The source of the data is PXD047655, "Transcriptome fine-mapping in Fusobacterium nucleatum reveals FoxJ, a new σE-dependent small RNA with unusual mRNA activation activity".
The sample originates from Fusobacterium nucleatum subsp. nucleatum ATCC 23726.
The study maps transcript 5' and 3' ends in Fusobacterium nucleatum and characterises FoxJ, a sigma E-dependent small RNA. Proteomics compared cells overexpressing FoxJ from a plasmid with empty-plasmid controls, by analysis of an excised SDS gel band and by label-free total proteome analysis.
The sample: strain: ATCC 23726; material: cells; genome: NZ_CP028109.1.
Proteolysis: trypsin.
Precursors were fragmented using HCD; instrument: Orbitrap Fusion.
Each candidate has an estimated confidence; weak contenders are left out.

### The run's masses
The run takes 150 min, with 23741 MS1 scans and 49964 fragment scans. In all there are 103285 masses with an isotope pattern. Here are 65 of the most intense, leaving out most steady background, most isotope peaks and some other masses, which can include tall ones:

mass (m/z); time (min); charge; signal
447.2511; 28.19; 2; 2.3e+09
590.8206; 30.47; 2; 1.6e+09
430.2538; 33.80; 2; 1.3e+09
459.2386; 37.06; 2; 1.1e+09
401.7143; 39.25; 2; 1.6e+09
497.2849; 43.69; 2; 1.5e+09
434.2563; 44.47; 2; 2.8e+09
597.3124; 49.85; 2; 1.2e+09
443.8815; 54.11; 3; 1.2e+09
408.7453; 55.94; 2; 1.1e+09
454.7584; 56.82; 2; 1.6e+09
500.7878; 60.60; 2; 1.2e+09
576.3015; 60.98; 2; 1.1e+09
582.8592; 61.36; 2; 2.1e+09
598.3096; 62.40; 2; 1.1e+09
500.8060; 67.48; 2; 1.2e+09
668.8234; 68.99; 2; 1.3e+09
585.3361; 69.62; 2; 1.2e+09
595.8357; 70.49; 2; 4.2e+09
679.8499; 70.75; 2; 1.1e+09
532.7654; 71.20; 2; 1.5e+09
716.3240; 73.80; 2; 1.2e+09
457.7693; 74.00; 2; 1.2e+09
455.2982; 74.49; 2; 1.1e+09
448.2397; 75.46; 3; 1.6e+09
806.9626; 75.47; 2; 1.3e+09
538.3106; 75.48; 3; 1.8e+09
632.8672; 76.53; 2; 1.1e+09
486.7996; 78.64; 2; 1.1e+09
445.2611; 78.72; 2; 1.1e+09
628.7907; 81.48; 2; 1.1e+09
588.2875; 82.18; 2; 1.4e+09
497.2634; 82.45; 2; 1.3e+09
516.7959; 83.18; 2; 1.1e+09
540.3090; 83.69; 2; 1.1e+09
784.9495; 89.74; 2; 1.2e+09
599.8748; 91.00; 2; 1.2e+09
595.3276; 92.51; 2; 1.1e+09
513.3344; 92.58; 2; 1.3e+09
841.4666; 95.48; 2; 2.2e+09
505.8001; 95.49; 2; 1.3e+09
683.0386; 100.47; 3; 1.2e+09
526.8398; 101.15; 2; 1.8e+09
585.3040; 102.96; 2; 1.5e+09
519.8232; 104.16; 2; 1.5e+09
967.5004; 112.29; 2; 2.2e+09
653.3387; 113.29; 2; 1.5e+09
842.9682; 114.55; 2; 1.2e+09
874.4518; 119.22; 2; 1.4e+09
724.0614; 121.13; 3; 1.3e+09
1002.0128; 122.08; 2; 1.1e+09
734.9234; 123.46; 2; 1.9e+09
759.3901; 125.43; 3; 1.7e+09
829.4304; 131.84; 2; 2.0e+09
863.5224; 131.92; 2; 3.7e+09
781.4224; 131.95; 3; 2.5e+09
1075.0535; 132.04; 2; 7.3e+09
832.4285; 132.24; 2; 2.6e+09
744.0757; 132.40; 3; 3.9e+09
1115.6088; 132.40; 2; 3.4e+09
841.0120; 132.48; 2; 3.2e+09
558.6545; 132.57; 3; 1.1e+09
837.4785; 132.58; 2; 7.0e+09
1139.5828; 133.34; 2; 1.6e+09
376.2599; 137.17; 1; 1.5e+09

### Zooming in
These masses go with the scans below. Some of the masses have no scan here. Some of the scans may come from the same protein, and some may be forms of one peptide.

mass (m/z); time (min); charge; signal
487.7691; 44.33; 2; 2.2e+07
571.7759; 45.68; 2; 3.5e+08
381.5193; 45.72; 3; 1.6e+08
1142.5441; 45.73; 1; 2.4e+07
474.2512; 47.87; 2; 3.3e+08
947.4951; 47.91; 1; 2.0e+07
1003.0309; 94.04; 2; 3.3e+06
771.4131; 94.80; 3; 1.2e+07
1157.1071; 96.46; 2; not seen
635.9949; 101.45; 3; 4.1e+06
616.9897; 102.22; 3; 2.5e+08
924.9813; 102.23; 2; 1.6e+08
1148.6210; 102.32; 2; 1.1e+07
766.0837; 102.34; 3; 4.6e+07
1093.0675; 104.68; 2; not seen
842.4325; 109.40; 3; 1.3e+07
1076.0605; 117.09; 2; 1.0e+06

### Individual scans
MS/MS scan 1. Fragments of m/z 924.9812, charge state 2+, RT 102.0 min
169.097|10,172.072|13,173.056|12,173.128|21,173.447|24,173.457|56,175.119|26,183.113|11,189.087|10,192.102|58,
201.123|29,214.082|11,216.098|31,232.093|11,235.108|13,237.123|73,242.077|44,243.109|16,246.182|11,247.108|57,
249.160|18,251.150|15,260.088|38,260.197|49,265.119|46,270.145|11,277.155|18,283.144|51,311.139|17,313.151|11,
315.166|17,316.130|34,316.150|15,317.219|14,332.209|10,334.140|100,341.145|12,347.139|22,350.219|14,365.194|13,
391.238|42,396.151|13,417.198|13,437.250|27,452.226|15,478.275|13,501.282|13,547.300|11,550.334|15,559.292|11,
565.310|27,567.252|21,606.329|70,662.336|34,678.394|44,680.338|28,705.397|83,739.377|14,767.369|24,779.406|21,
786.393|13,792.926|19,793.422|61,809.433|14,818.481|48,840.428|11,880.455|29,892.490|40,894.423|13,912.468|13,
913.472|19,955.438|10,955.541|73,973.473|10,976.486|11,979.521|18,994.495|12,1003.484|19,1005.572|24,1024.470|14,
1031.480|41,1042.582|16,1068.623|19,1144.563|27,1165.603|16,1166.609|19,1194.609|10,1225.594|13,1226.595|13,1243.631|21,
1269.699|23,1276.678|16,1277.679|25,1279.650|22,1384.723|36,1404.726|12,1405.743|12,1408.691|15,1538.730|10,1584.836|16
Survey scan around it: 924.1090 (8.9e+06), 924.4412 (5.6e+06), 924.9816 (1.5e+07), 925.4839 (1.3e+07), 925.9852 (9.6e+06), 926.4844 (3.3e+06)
Possible peptides:
1) YTSLDSNLHIVSQMLK - firm, 99%
Annotated peaks:
a2 237.123
b2-H2O 247.108
y2 260.197
b2 265.119
SNL internal 315.166
SLD internal 316.150
b3-H2O 334.140
SQM internal 347.139
HIV internal 350.219
NLH internal 365.194
y3 391.238
TSLD internal 417.198
SNLH internal 452.226
y8 2+ 478.275
y4-H2O 501.282
y5 606.329
y6 705.397
y14 2+ 792.926
y7 818.481
b8 894.423
y8 955.541
a9 1003.484
b9 1031.480
y9 1068.623
b10 1144.563
b11-NH3 1226.595
b11 1243.631
y11 1269.699
y12 1384.723
y14 1584.836
Probable second peptide in the scan: FYEENC(+57.02)LVDQIYVR, charge 2, m/z 924.44; its peaks: y1 175.119, b2 311.139, y3 437.250, y4 550.334, y5 678.394, y6 793.422, y7 892.490, y8 1005.572, y9 1165.603, y10 1279.650, y11 1408.691

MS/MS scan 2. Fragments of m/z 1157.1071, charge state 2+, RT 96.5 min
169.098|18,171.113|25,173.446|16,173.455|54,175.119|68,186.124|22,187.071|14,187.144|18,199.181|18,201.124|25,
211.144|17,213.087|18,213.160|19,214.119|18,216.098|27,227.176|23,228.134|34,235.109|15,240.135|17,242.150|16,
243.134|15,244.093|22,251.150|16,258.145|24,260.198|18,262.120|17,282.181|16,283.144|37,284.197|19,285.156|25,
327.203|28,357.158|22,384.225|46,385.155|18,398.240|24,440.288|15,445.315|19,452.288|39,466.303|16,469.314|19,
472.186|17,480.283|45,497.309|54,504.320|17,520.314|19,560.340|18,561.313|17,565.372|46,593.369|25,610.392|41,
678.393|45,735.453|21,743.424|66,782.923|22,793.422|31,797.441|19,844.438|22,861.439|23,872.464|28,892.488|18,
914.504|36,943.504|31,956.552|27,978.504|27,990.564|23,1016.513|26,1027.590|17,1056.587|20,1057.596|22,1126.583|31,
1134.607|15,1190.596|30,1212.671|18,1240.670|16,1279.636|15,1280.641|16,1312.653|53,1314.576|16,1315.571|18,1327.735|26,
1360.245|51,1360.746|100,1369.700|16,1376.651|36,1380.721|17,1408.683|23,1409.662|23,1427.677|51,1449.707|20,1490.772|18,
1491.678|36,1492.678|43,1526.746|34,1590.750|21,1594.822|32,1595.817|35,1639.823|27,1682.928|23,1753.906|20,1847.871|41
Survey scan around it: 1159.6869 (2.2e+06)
Possible peptides:
1) LGLNVLLVN(+0.98)GEPDQM(+15.99)TEIGRK - good, 90%
Annotated peaks:
b2 171.113
b3 284.197
b4 398.240
a5 469.314
b5-NH3 480.283
b5 497.309
b6-NH3 593.369
b6 610.392
y8-CH4SO 914.504
y8 978.504
y10-CH4SO 1126.583
y12-CH4SO 1312.653
y12 1376.651
y13-CH4SO 1427.677
y13 1491.678
y13 isotope 1492.678
y14-CH4SO 1526.746
y14 1590.750
y15-CH4SO 1639.823

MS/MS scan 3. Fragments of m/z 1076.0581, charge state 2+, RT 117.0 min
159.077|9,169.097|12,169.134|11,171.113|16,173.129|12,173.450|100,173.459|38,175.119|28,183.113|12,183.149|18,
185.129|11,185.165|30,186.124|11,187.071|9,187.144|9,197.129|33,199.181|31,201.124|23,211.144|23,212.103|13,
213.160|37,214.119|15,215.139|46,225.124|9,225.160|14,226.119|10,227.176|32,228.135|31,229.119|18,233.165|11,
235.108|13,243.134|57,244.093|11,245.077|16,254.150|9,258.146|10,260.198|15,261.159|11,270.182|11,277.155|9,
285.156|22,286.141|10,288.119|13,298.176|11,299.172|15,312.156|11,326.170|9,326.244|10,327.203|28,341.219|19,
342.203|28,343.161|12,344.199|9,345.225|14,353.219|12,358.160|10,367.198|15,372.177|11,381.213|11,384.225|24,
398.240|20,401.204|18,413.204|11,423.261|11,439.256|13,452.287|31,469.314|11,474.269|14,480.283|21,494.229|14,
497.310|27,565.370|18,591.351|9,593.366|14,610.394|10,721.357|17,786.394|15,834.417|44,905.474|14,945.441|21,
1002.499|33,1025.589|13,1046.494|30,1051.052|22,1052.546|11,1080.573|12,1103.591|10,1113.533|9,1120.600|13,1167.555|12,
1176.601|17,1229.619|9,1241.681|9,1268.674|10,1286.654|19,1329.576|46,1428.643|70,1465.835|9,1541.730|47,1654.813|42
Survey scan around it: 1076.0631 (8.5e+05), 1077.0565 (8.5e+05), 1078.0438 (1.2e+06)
Against scan 2, the neutral mass is about 162.10 Da lighter. The peaks in common include scan 2's b2, b4, b5 and b6. Shifted by that mass: scan 2's y13 to 1329.576 (y12 here), y14 to 1428.643 (y13 here).
Possible peptides:
1) LGLNVLLVN(-17.03)GEPDQMTEIGR - fair, 70%
Annotated peaks:
b2 171.113
y1 175.119
GLN internal 285.156
VLL internal 326.244
LNV internal 327.203
y3 345.225
LVN(-17.03)G internal 367.198
b4-NH3 381.213
GLNV internal 384.225
b4 398.240
TEIG internal 401.204
LLVN(-17.03) internal 423.261
a5 469.314
y4 474.269
b5-NH3 480.283
b5 497.310
b6-NH3 593.366
b6 610.394
y7 834.417
y9 1046.494
y12 1329.576
y13 1428.643
y14 1541.730
y15 1654.813

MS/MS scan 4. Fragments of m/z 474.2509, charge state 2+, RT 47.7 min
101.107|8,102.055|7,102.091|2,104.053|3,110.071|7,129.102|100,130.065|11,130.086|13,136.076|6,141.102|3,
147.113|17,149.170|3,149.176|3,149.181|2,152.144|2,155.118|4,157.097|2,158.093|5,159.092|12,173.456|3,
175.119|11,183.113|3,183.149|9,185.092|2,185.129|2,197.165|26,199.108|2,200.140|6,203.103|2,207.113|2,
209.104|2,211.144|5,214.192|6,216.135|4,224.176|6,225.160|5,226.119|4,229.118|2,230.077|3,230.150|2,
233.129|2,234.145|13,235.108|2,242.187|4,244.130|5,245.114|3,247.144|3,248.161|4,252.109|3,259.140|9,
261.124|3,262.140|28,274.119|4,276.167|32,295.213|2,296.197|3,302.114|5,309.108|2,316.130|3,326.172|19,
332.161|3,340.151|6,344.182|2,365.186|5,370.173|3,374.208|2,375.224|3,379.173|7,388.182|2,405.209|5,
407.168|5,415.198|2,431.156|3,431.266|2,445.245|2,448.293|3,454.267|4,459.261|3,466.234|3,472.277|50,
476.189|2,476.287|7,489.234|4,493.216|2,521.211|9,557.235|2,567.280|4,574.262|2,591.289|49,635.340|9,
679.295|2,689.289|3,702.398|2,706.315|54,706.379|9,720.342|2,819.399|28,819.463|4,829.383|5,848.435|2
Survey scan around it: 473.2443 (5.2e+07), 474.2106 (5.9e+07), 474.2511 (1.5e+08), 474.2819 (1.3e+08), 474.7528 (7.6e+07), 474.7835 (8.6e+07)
Possible peptides:
1) KIDWETR - firm, 99%
Annotated peaks:
a1 101.107
imm. E 102.055
y1-NH3 158.093
imm. W 159.092
y1 175.119
a2 214.192
b2-H2O 224.176
b2-NH3 225.160
b2 242.187
y2-NH3 259.140
y2 276.167
y3-NH3 388.182
y3 405.209
IDW internal 415.198
DWE internal 431.156
y4-NH3 574.262
y4 591.289
y5-NH3 689.289
y5 706.315
y6 819.399
Probable second peptide in the scan: KLAYPIDK, charge 2, m/z 474.28; its peaks: y1 147.113, y2 262.140, y3 375.224, y4 472.277, b4 476.287, y5 635.340, y6 706.379, y7 819.463

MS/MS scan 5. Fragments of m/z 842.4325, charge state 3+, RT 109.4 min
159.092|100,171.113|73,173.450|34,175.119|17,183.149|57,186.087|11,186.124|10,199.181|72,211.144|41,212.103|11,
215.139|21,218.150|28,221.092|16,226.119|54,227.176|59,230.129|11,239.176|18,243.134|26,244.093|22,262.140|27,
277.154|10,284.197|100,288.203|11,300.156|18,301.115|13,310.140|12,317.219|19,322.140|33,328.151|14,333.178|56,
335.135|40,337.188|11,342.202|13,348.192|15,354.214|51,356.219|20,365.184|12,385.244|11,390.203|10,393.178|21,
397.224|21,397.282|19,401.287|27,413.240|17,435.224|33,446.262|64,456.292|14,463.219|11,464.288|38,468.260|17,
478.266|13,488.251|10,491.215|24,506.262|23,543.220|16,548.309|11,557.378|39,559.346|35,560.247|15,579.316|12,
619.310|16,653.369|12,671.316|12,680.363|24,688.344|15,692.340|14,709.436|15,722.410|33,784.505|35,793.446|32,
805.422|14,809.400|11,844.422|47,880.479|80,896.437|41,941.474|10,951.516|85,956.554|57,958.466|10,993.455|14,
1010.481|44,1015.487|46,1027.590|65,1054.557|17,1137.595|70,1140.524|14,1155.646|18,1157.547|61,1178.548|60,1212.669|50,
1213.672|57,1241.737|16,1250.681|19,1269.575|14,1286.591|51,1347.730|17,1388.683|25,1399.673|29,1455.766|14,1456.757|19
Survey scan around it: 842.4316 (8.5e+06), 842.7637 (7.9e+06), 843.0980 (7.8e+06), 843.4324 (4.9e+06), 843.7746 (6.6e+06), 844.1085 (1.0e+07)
Possible peptides:
1) YGNPQKPTEYPLWASAYIIADK - firm, 99%
Annotated peaks:
imm. W 159.092
b2 221.092
y2 262.140
IAD internal 300.156
PTE-H2O internal 310.140
SAY internal 322.140
PTE internal 328.151
y3 333.178
b3 335.135
AYI internal 348.192
PQK internal 354.214
ASAY internal 393.178
y7 2+ 397.224
IIAD internal 413.240
SAYI internal 435.224
y4 446.262
NPQK internal 468.260
PTEY internal 491.215
b5-NH3 543.220
y5 559.346
b5 560.247
b6-NH3 671.316
b6 688.344
y6 722.410
y7 793.446
y8 880.479
y9 951.516
b9 1015.487
y10 1137.595
b10 1178.548
y11 1250.681
y12 1347.730
b12 1388.683
Probable second peptide in the scan: LLDQGQAGDNIGVLLR, charge 2, m/z 841.47; its peaks: y1 175.119, b2 227.176, y2 288.203, b3 342.202, y3 401.287, y5 557.378, y7 784.505, y9 956.554, y10 1027.590, y11 1155.646, y12 1212.669, y14 1455.766

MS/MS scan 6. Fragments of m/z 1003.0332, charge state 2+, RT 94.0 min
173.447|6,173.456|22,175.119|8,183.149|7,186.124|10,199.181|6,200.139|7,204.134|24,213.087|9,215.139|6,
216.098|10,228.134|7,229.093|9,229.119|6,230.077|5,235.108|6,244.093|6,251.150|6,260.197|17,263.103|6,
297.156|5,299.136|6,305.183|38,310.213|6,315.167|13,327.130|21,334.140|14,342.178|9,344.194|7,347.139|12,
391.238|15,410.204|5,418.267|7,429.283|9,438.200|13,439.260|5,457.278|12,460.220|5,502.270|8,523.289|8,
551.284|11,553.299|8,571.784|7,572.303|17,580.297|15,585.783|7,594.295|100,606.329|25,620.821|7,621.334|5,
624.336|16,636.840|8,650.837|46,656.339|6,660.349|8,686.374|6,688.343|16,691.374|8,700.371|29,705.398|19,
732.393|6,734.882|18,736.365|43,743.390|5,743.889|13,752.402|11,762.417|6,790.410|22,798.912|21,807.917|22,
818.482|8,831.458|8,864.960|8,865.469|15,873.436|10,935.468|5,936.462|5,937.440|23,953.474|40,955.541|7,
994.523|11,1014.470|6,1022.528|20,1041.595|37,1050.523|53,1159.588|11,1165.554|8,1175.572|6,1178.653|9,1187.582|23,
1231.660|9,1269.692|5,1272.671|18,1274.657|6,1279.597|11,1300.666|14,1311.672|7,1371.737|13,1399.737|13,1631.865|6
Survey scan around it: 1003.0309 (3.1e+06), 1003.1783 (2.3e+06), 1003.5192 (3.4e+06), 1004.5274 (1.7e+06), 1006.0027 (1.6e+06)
Relative to scan 1, this peptide measures about 156.10 Da heavier. The peaks in common include that scan's y2, y3, y5, y6, y7, y8 and y11. Moved by the same mass: that scan's b8 to 1050.523 (b9 here), b9 to 1187.582 (b10 here), b10 to 1300.666 (b11 here), b11 to 1399.737 (b12 here).
Possible peptides:
1) RYTSLDSNLHIVSQMLK - firm, 99%
Annotated peaks:
NL-CO internal 200.139
SQ internal 216.098
NL internal 228.134
LD internal 229.119
LH internal 251.150
y2 260.197
SNL-H2O internal 297.156
SNL internal 315.167
SQM internal 347.139
y3 391.238
b8-H2O 2+ 460.220
y4-NH3 502.270
b10-NH3 2+ 585.783
b10 2+ 594.295
y5 606.329
b5 621.334
b11 2+ 650.837
b12 2+ 700.371
y6 705.398
b13-H2O 2+ 734.882
b6 736.365
b13 2+ 743.889
b14-H2O 2+ 798.912
b14 2+ 807.917
y7 818.482
b15 2+ 873.436
b8 937.440
y8 955.541
precursor-NH3 2+ 994.523
a9 1022.528
b9 1050.523
a10 1159.588
b10 1187.582
y11 1269.692
a11 1272.671
b11 1300.666
a12 1371.737
b12 1399.737
Probable second peptide in the scan: KGSAIDFAYPDNPPENLHPIVENAITGK, charge 3, m/z 1003.18; its peaks: b2 186.124, y2 204.134, y3 305.183, b4 344.194, y4 418.267, b5 457.278, b6 572.303, y7 732.393, b8 790.410, y8 831.458, b9 953.474, y10 1041.595, b11 1165.554, y11 1178.653, b12 1279.597

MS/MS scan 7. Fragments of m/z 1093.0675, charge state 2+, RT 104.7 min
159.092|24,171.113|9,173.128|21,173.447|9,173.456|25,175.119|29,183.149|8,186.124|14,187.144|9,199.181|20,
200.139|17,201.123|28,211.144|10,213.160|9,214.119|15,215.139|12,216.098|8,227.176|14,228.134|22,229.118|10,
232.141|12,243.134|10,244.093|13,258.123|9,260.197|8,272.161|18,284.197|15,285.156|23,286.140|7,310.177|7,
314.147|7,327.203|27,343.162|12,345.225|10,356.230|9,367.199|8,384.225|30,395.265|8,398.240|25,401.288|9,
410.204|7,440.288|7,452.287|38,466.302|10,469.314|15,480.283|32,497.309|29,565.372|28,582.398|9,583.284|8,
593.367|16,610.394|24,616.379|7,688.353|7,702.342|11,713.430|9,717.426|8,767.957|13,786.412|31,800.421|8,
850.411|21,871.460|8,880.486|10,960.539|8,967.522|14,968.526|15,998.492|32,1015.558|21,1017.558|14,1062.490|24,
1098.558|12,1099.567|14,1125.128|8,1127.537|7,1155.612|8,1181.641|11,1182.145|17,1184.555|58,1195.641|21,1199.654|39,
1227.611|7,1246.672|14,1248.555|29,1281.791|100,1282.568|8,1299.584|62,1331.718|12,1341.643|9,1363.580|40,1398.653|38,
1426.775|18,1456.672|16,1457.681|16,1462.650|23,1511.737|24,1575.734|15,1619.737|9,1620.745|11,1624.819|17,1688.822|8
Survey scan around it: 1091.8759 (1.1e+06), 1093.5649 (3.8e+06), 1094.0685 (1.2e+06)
Compared with scan 2, this peptide measures about 128.08 Da lighter. Shared peaks include that scan's b2, b3, b4, b5 and b6. Moved by the same mass: scan 2's y8 to 850.411 (y7 here), y12 to 1248.555 (y11 here), y13 to 1363.580 (y12 here), y14 to 1462.650 (y13 here).
Possible peptides:
1) LGLNVLLVN(+0.98)GEPDQM(+15.99)TEIGR - firm, 99%
Annotated peaks:
b2 171.113
y1 175.119
y2 232.141
b3 284.197
GLN internal 285.156
LNV internal 327.203
y3 345.225
GLNV internal 384.225
b4 398.240
LNVL internal 440.288
a5 469.314
b5-NH3 480.283
b5 497.309
a6 582.398
b6-NH3 593.367
b6 610.394
y7-CH4SO 786.412
y7 850.411
y9-CH4SO 998.492
y9 1062.490
y10-CH4SO 1127.537
y11-CH4SO 1184.555
y11 1248.555
y12-CH4SO 1299.584
y12 1363.580
y13-CH4SO 1398.653
y13 1462.650
y14-CH4SO 1511.737
y14 1575.734
y15-CH4SO 1624.819
y15 1688.822

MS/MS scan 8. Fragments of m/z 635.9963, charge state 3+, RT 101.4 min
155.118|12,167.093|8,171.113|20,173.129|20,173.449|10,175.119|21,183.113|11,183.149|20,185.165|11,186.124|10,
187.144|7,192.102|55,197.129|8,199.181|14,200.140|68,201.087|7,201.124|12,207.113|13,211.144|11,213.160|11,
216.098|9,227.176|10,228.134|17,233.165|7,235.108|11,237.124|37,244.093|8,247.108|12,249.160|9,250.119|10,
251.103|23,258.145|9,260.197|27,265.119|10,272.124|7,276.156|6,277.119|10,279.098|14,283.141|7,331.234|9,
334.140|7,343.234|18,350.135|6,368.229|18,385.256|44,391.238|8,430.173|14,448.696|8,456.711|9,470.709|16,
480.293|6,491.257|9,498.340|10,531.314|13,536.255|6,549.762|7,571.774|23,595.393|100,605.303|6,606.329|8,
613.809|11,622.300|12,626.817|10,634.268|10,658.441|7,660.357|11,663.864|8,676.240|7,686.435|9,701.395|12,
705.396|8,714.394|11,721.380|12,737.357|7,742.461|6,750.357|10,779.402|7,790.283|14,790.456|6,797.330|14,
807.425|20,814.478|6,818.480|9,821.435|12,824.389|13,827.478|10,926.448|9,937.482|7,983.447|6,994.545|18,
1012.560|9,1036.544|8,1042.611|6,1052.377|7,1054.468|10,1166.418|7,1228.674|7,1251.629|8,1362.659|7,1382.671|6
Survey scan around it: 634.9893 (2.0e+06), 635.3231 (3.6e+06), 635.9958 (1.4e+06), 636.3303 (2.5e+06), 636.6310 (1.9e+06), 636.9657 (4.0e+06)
Possible peptides:
1) YTSLDSNLH(+57.02)IVSQMLK - tentative, 40%
Annotated peaks:
a2 237.124
b2-H2O 247.108
y2 260.197
b2 265.119
b3-H2O 334.140
y3 391.238
y5 606.329
y11 2+ 663.864
y6 705.396
y12 2+ 721.380
y7 818.480
y14 2+ 821.435
y8-H2O 994.545
y8 1012.560

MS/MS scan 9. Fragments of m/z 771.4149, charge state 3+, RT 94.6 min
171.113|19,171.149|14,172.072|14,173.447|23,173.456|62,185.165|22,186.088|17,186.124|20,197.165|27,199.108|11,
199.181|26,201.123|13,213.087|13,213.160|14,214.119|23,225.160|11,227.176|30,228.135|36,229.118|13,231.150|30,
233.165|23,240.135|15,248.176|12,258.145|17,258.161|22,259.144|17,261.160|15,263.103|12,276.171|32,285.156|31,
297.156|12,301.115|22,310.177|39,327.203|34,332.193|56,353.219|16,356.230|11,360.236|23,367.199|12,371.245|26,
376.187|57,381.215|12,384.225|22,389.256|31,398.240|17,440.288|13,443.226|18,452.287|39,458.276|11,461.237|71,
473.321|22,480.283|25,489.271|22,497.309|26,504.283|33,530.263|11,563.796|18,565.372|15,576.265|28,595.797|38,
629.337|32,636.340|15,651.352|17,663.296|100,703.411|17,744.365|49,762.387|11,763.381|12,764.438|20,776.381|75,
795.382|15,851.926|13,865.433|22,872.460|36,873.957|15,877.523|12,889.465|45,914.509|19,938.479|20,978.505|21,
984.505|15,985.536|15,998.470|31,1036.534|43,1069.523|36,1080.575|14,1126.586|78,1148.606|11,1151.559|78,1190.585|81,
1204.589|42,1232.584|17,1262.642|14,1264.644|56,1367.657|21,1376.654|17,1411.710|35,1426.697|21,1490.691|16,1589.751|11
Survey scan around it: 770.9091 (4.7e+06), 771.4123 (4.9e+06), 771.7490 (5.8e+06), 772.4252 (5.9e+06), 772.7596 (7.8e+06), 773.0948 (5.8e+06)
Compared with scan 2, this peptide measures about 0.98 Da lighter. The peaks in common include that scan's b2, b4, b5, y8 and y12. Moved by the same mass: that scan's y13 to 1490.691, y14 to 1589.751.
Possible peptides:
1) LGLNVLLVNGEPDQM(+15.99)TEIGRK - good, 90%
Annotated peaks:
b2 171.113
y3 360.236
b4-NH3 381.215
b4 398.240
y4 473.321
b5-NH3 480.283
b5 497.309
y10-CH4SO 2+ 563.796
y10 2+ 595.797
y6 703.411
y14-CH4SO 2+ 763.381
y14 2+ 795.382
y15 2+ 851.926
y8-CH4SO 914.509
y8 978.505
y10-CH4SO 1126.586
y10 1190.585
y12 1376.654
y13-CH4SO 1426.697
y13 1490.691
y14 1589.751
Probable second peptide in the scan: KFIDFLISDEGQK, charge 2, m/z 770.41; its peaks: b2 276.171, y3 332.193, b3 389.256, y4 461.237, b4 504.283, y5 576.265, b5 651.352, y6 663.296, b6 764.438, y7 776.381, b7 877.523, y8 889.465, y9 1036.534, y10 1151.559, y11 1264.644, y12 1411.710

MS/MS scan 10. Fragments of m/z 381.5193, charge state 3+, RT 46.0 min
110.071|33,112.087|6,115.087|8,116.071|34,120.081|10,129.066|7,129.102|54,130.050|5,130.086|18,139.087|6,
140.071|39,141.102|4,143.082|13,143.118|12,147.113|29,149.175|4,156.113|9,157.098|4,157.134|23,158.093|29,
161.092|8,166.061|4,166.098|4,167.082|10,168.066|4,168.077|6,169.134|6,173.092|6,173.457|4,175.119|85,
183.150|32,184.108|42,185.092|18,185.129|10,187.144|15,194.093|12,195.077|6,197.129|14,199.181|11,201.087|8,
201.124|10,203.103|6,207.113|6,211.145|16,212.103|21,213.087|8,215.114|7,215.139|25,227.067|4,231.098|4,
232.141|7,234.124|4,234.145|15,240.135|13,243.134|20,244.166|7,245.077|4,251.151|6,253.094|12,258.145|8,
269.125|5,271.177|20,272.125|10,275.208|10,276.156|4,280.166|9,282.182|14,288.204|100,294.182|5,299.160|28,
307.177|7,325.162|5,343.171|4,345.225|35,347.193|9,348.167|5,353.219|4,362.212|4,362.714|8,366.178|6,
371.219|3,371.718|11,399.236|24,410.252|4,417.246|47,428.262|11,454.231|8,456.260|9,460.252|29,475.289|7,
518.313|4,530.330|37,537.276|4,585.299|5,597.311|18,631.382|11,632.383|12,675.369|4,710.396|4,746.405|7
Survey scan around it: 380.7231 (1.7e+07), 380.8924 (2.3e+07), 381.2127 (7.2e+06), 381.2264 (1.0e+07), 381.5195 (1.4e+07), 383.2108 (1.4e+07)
Possible peptides:
1) STEDLHDLGR - firm, 99%
Annotated peaks:
imm. H 110.071
imm. R-NH3 112.087
y1-NH3 158.093
a2 161.092
y1 175.119
y2-NH3 215.114
y2 232.141
y5 2+ 299.160
y3 345.225
DLH internal 366.178
y4 460.252
y5 597.311
y6 710.396

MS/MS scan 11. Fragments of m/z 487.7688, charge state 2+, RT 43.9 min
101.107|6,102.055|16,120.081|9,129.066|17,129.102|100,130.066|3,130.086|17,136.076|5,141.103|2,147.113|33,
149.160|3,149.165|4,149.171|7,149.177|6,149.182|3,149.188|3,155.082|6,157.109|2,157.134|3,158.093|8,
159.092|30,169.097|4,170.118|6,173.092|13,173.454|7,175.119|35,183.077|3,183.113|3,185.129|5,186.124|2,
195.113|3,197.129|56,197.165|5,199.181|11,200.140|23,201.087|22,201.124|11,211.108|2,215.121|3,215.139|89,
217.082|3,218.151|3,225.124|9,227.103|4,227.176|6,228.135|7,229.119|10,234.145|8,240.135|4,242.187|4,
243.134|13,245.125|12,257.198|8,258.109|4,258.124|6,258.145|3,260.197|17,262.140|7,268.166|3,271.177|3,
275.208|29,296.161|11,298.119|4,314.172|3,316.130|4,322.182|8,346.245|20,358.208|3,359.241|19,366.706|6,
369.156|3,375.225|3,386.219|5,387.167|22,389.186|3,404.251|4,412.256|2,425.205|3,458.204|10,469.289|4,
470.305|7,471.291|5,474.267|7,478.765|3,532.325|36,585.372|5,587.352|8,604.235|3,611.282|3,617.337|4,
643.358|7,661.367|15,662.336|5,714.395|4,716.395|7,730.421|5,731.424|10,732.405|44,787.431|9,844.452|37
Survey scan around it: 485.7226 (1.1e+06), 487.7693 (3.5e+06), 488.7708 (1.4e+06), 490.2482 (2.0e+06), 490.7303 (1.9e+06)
Possible peptides:
1) EIAEWAKK - firm, 99%
Annotated peaks:
imm. K 101.107
a1 102.055
y1-H2O 129.102
y1-NH3 130.086
y1 147.113
imm. W 159.092
a2 215.139
b2-H2O 225.124
b2 243.134
y2-H2O 257.198
y2 275.208
b3-H2O 296.161
b3 314.172
y5-H2O 2+ 322.182
y3 346.245
y6 2+ 366.706
AEW-H2O internal 369.156
WAK internal 386.219
AEW internal 387.167
b4-H2O 425.205
AEWA internal 458.204
precursor-H2O 2+ 478.765
y4 532.325
b5-H2O 611.282
y5-H2O 643.358
y5 661.367
y6-H2O 714.395
y6 732.405
Probable second peptide in the scan: KGAEIDALR, charge 2, m/z 486.78; its peaks: y1 175.119, b2 186.124, y3 359.241, y4 474.267, y5 587.352, y6 716.395, y7 787.431, y8 844.452

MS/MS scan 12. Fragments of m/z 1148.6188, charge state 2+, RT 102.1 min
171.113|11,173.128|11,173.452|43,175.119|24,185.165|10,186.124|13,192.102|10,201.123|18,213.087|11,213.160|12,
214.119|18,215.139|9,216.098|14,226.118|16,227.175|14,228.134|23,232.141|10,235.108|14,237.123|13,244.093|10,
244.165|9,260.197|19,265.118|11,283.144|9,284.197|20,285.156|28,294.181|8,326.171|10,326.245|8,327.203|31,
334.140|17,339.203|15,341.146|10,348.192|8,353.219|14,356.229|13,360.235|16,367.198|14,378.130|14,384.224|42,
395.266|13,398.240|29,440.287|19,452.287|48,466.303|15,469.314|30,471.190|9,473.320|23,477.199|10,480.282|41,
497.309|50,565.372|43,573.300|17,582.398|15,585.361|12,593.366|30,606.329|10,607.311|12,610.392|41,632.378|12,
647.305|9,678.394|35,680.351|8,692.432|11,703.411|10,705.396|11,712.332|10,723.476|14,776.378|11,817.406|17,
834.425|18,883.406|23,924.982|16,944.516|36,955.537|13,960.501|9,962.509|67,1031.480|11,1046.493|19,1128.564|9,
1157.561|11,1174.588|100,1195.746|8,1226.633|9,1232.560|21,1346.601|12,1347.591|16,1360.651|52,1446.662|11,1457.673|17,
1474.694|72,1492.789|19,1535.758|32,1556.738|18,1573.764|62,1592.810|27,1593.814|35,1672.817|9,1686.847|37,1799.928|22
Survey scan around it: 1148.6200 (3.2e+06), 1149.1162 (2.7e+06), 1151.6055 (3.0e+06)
Compared with scan 9, this peptide measures about 16.00 Da lighter. Recurring here: scan 9's b2, b4, b5, y3, y4 and y6. Shifted by that mass: scan 9's y8 to 962.509, y10 to 1174.588, y12 to 1360.651, y13 to 1474.694, y14 to 1573.764.
Possible peptides:
1) LGLNVLLVNGEPDQMTEIGRK - firm, 99%
Annotated peaks:
b2 171.113
b3 284.197
GLN internal 285.156
VLL internal 326.245
LNV internal 327.203
PDQ internal 341.146
y3 360.235
GLNV internal 384.224
b4 398.240
LNVL internal 440.287
a5 469.314
y4 473.320
b5-NH3 480.282
b5 497.309
a6 582.398
b6-NH3 593.366
b6 610.392
y6 703.411
b7 723.476
y8 962.509
y10-NH3 1157.561
y10 1174.588
y12 1360.651
y13-NH3 1457.673
y13 1474.694
y14-NH3 1556.738
y14 1573.764
y15 1686.847
y16 1799.928

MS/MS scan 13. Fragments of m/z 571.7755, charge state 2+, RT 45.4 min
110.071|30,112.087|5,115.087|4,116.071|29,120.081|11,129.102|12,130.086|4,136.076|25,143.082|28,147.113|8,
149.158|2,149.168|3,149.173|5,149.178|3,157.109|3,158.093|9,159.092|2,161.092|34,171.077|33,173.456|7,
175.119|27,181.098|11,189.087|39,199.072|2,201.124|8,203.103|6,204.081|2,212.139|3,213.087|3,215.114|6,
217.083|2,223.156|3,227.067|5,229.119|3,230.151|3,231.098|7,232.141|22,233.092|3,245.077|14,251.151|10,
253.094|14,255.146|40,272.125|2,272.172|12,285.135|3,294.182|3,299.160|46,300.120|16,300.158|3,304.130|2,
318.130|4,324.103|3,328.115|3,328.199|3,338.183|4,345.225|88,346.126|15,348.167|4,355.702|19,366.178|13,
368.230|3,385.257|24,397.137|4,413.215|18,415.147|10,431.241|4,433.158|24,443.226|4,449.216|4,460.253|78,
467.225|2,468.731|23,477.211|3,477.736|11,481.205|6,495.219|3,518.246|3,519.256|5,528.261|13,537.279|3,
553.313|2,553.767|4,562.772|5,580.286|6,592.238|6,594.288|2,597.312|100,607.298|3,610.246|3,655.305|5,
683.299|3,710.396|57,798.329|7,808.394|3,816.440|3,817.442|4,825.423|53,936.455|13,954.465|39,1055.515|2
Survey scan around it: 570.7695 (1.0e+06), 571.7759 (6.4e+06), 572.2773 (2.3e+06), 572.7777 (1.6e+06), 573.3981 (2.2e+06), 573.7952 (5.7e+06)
The same neutral mass as scan 10, in a different charge state. Shared peaks include scan 10's y1, y2, y3, y4, y5, y5 2+ and y6.
Possible peptides:
1) STEDLHDLGR - firm, 99%
Annotated peaks:
imm. H 110.071
imm. R-NH3 112.087
y1-H2O 157.109
y1-NH3 158.093
a2 161.092
b2-H2O 171.077
y1 175.119
b2 189.087
DL-CO internal 201.124
TE-CO internal 203.103
TE-H2O internal 213.087
y2-NH3 215.114
ED-CO internal 217.083
LH-CO internal 223.156
ED-H2O internal 227.067
DL internal 229.119
TE internal 231.098
y2 232.141
ED internal 245.077
LH internal 251.151
HD internal 253.094
y5 2+ 299.160
b3-H2O 300.120
b3 318.130
TED-H2O internal 328.115
y3-NH3 328.199
y3 345.225
TED internal 346.126
y6 2+ 355.702
DLH internal 366.178
y7 2+ 413.215
b4-H2O 415.147
b4 433.158
y4-NH3 443.226
y4 460.253
y8-H2O 2+ 468.731
y8 2+ 477.736
DLHD internal 481.205
EDLH internal 495.219
y9-H2O 2+ 519.256
y9 2+ 528.261
precursor-H2O 2+ 562.772
y5-NH3 580.286
y5 597.312
a6 655.305
b6 683.299
y6 710.396
b7 798.329
y7-NH3 808.394
y7 825.423
y8-H2O 936.455
y8 954.465
y9 1055.515

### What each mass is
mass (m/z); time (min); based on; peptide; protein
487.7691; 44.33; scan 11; EIAEWAKK; N-acetyl sugar amidotransferase (D5RFF6)
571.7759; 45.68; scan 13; STEDLHDLGR; N-acetyl sugar amidotransferase (D5RFF6)
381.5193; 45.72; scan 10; STEDLHDLGR; N-acetyl sugar amidotransferase (D5RFF6)
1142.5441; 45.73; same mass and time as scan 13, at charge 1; STEDLHDLGR; N-acetyl sugar amidotransferase (D5RFF6)
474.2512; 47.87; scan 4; KIDWETR; N-acetyl sugar amidotransferase (D5RFF6)
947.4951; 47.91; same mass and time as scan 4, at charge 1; KIDWETR; N-acetyl sugar amidotransferase (D5RFF6)
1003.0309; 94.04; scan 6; RYTSLDSNLHIVSQMLK; N-acetyl sugar amidotransferase (D5RFF6)
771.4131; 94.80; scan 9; LGLNVLLVNGEPDQM(+15.99)TEIGRK; N-acetyl sugar amidotransferase (D5RFF6)
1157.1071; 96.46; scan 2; LGLNVLLVN(+0.98)GEPDQM(+15.99)TEIGRK; N-acetyl sugar amidotransferase (D5RFF6)
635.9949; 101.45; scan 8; YTSLDSNLH(+57.02)IVSQMLK (only a guess); N-acetyl sugar amidotransferase (D5RFF6), if the peptide is right
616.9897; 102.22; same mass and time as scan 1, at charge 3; YTSLDSNLHIVSQMLK; N-acetyl sugar amidotransferase (D5RFF6)
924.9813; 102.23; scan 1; YTSLDSNLHIVSQMLK; N-acetyl sugar amidotransferase (D5RFF6)
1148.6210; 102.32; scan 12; LGLNVLLVNGEPDQMTEIGRK; N-acetyl sugar amidotransferase (D5RFF6)
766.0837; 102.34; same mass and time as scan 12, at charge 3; LGLNVLLVNGEPDQMTEIGRK; N-acetyl sugar amidotransferase (D5RFF6)
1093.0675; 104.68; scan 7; LGLNVLLVN(+0.98)GEPDQM(+15.99)TEIGR; N-acetyl sugar amidotransferase (D5RFF6)
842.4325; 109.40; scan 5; YGNPQKPTEYPLWASAYIIADK; N-acetyl sugar amidotransferase (D5RFF6)
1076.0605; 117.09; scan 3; LGLNVLLVN(-17.03)GEPDQMTEIGR (uncertain); N-acetyl sugar amidotransferase (D5RFF6), if the peptide is right

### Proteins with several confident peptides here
- Scans 1, 2, 4, 5, 6, 7, 9, 10, 11, 12 and 13: 8 peptides of N-acetyl sugar amidotransferase (HMPREF0397_1941, D5RFF6). These scans cover residues 35-41, 47-54, 83-103, 136-157, 259-268 and 271-287 of its 374 residues. Scans 3 and 8 may belong here too.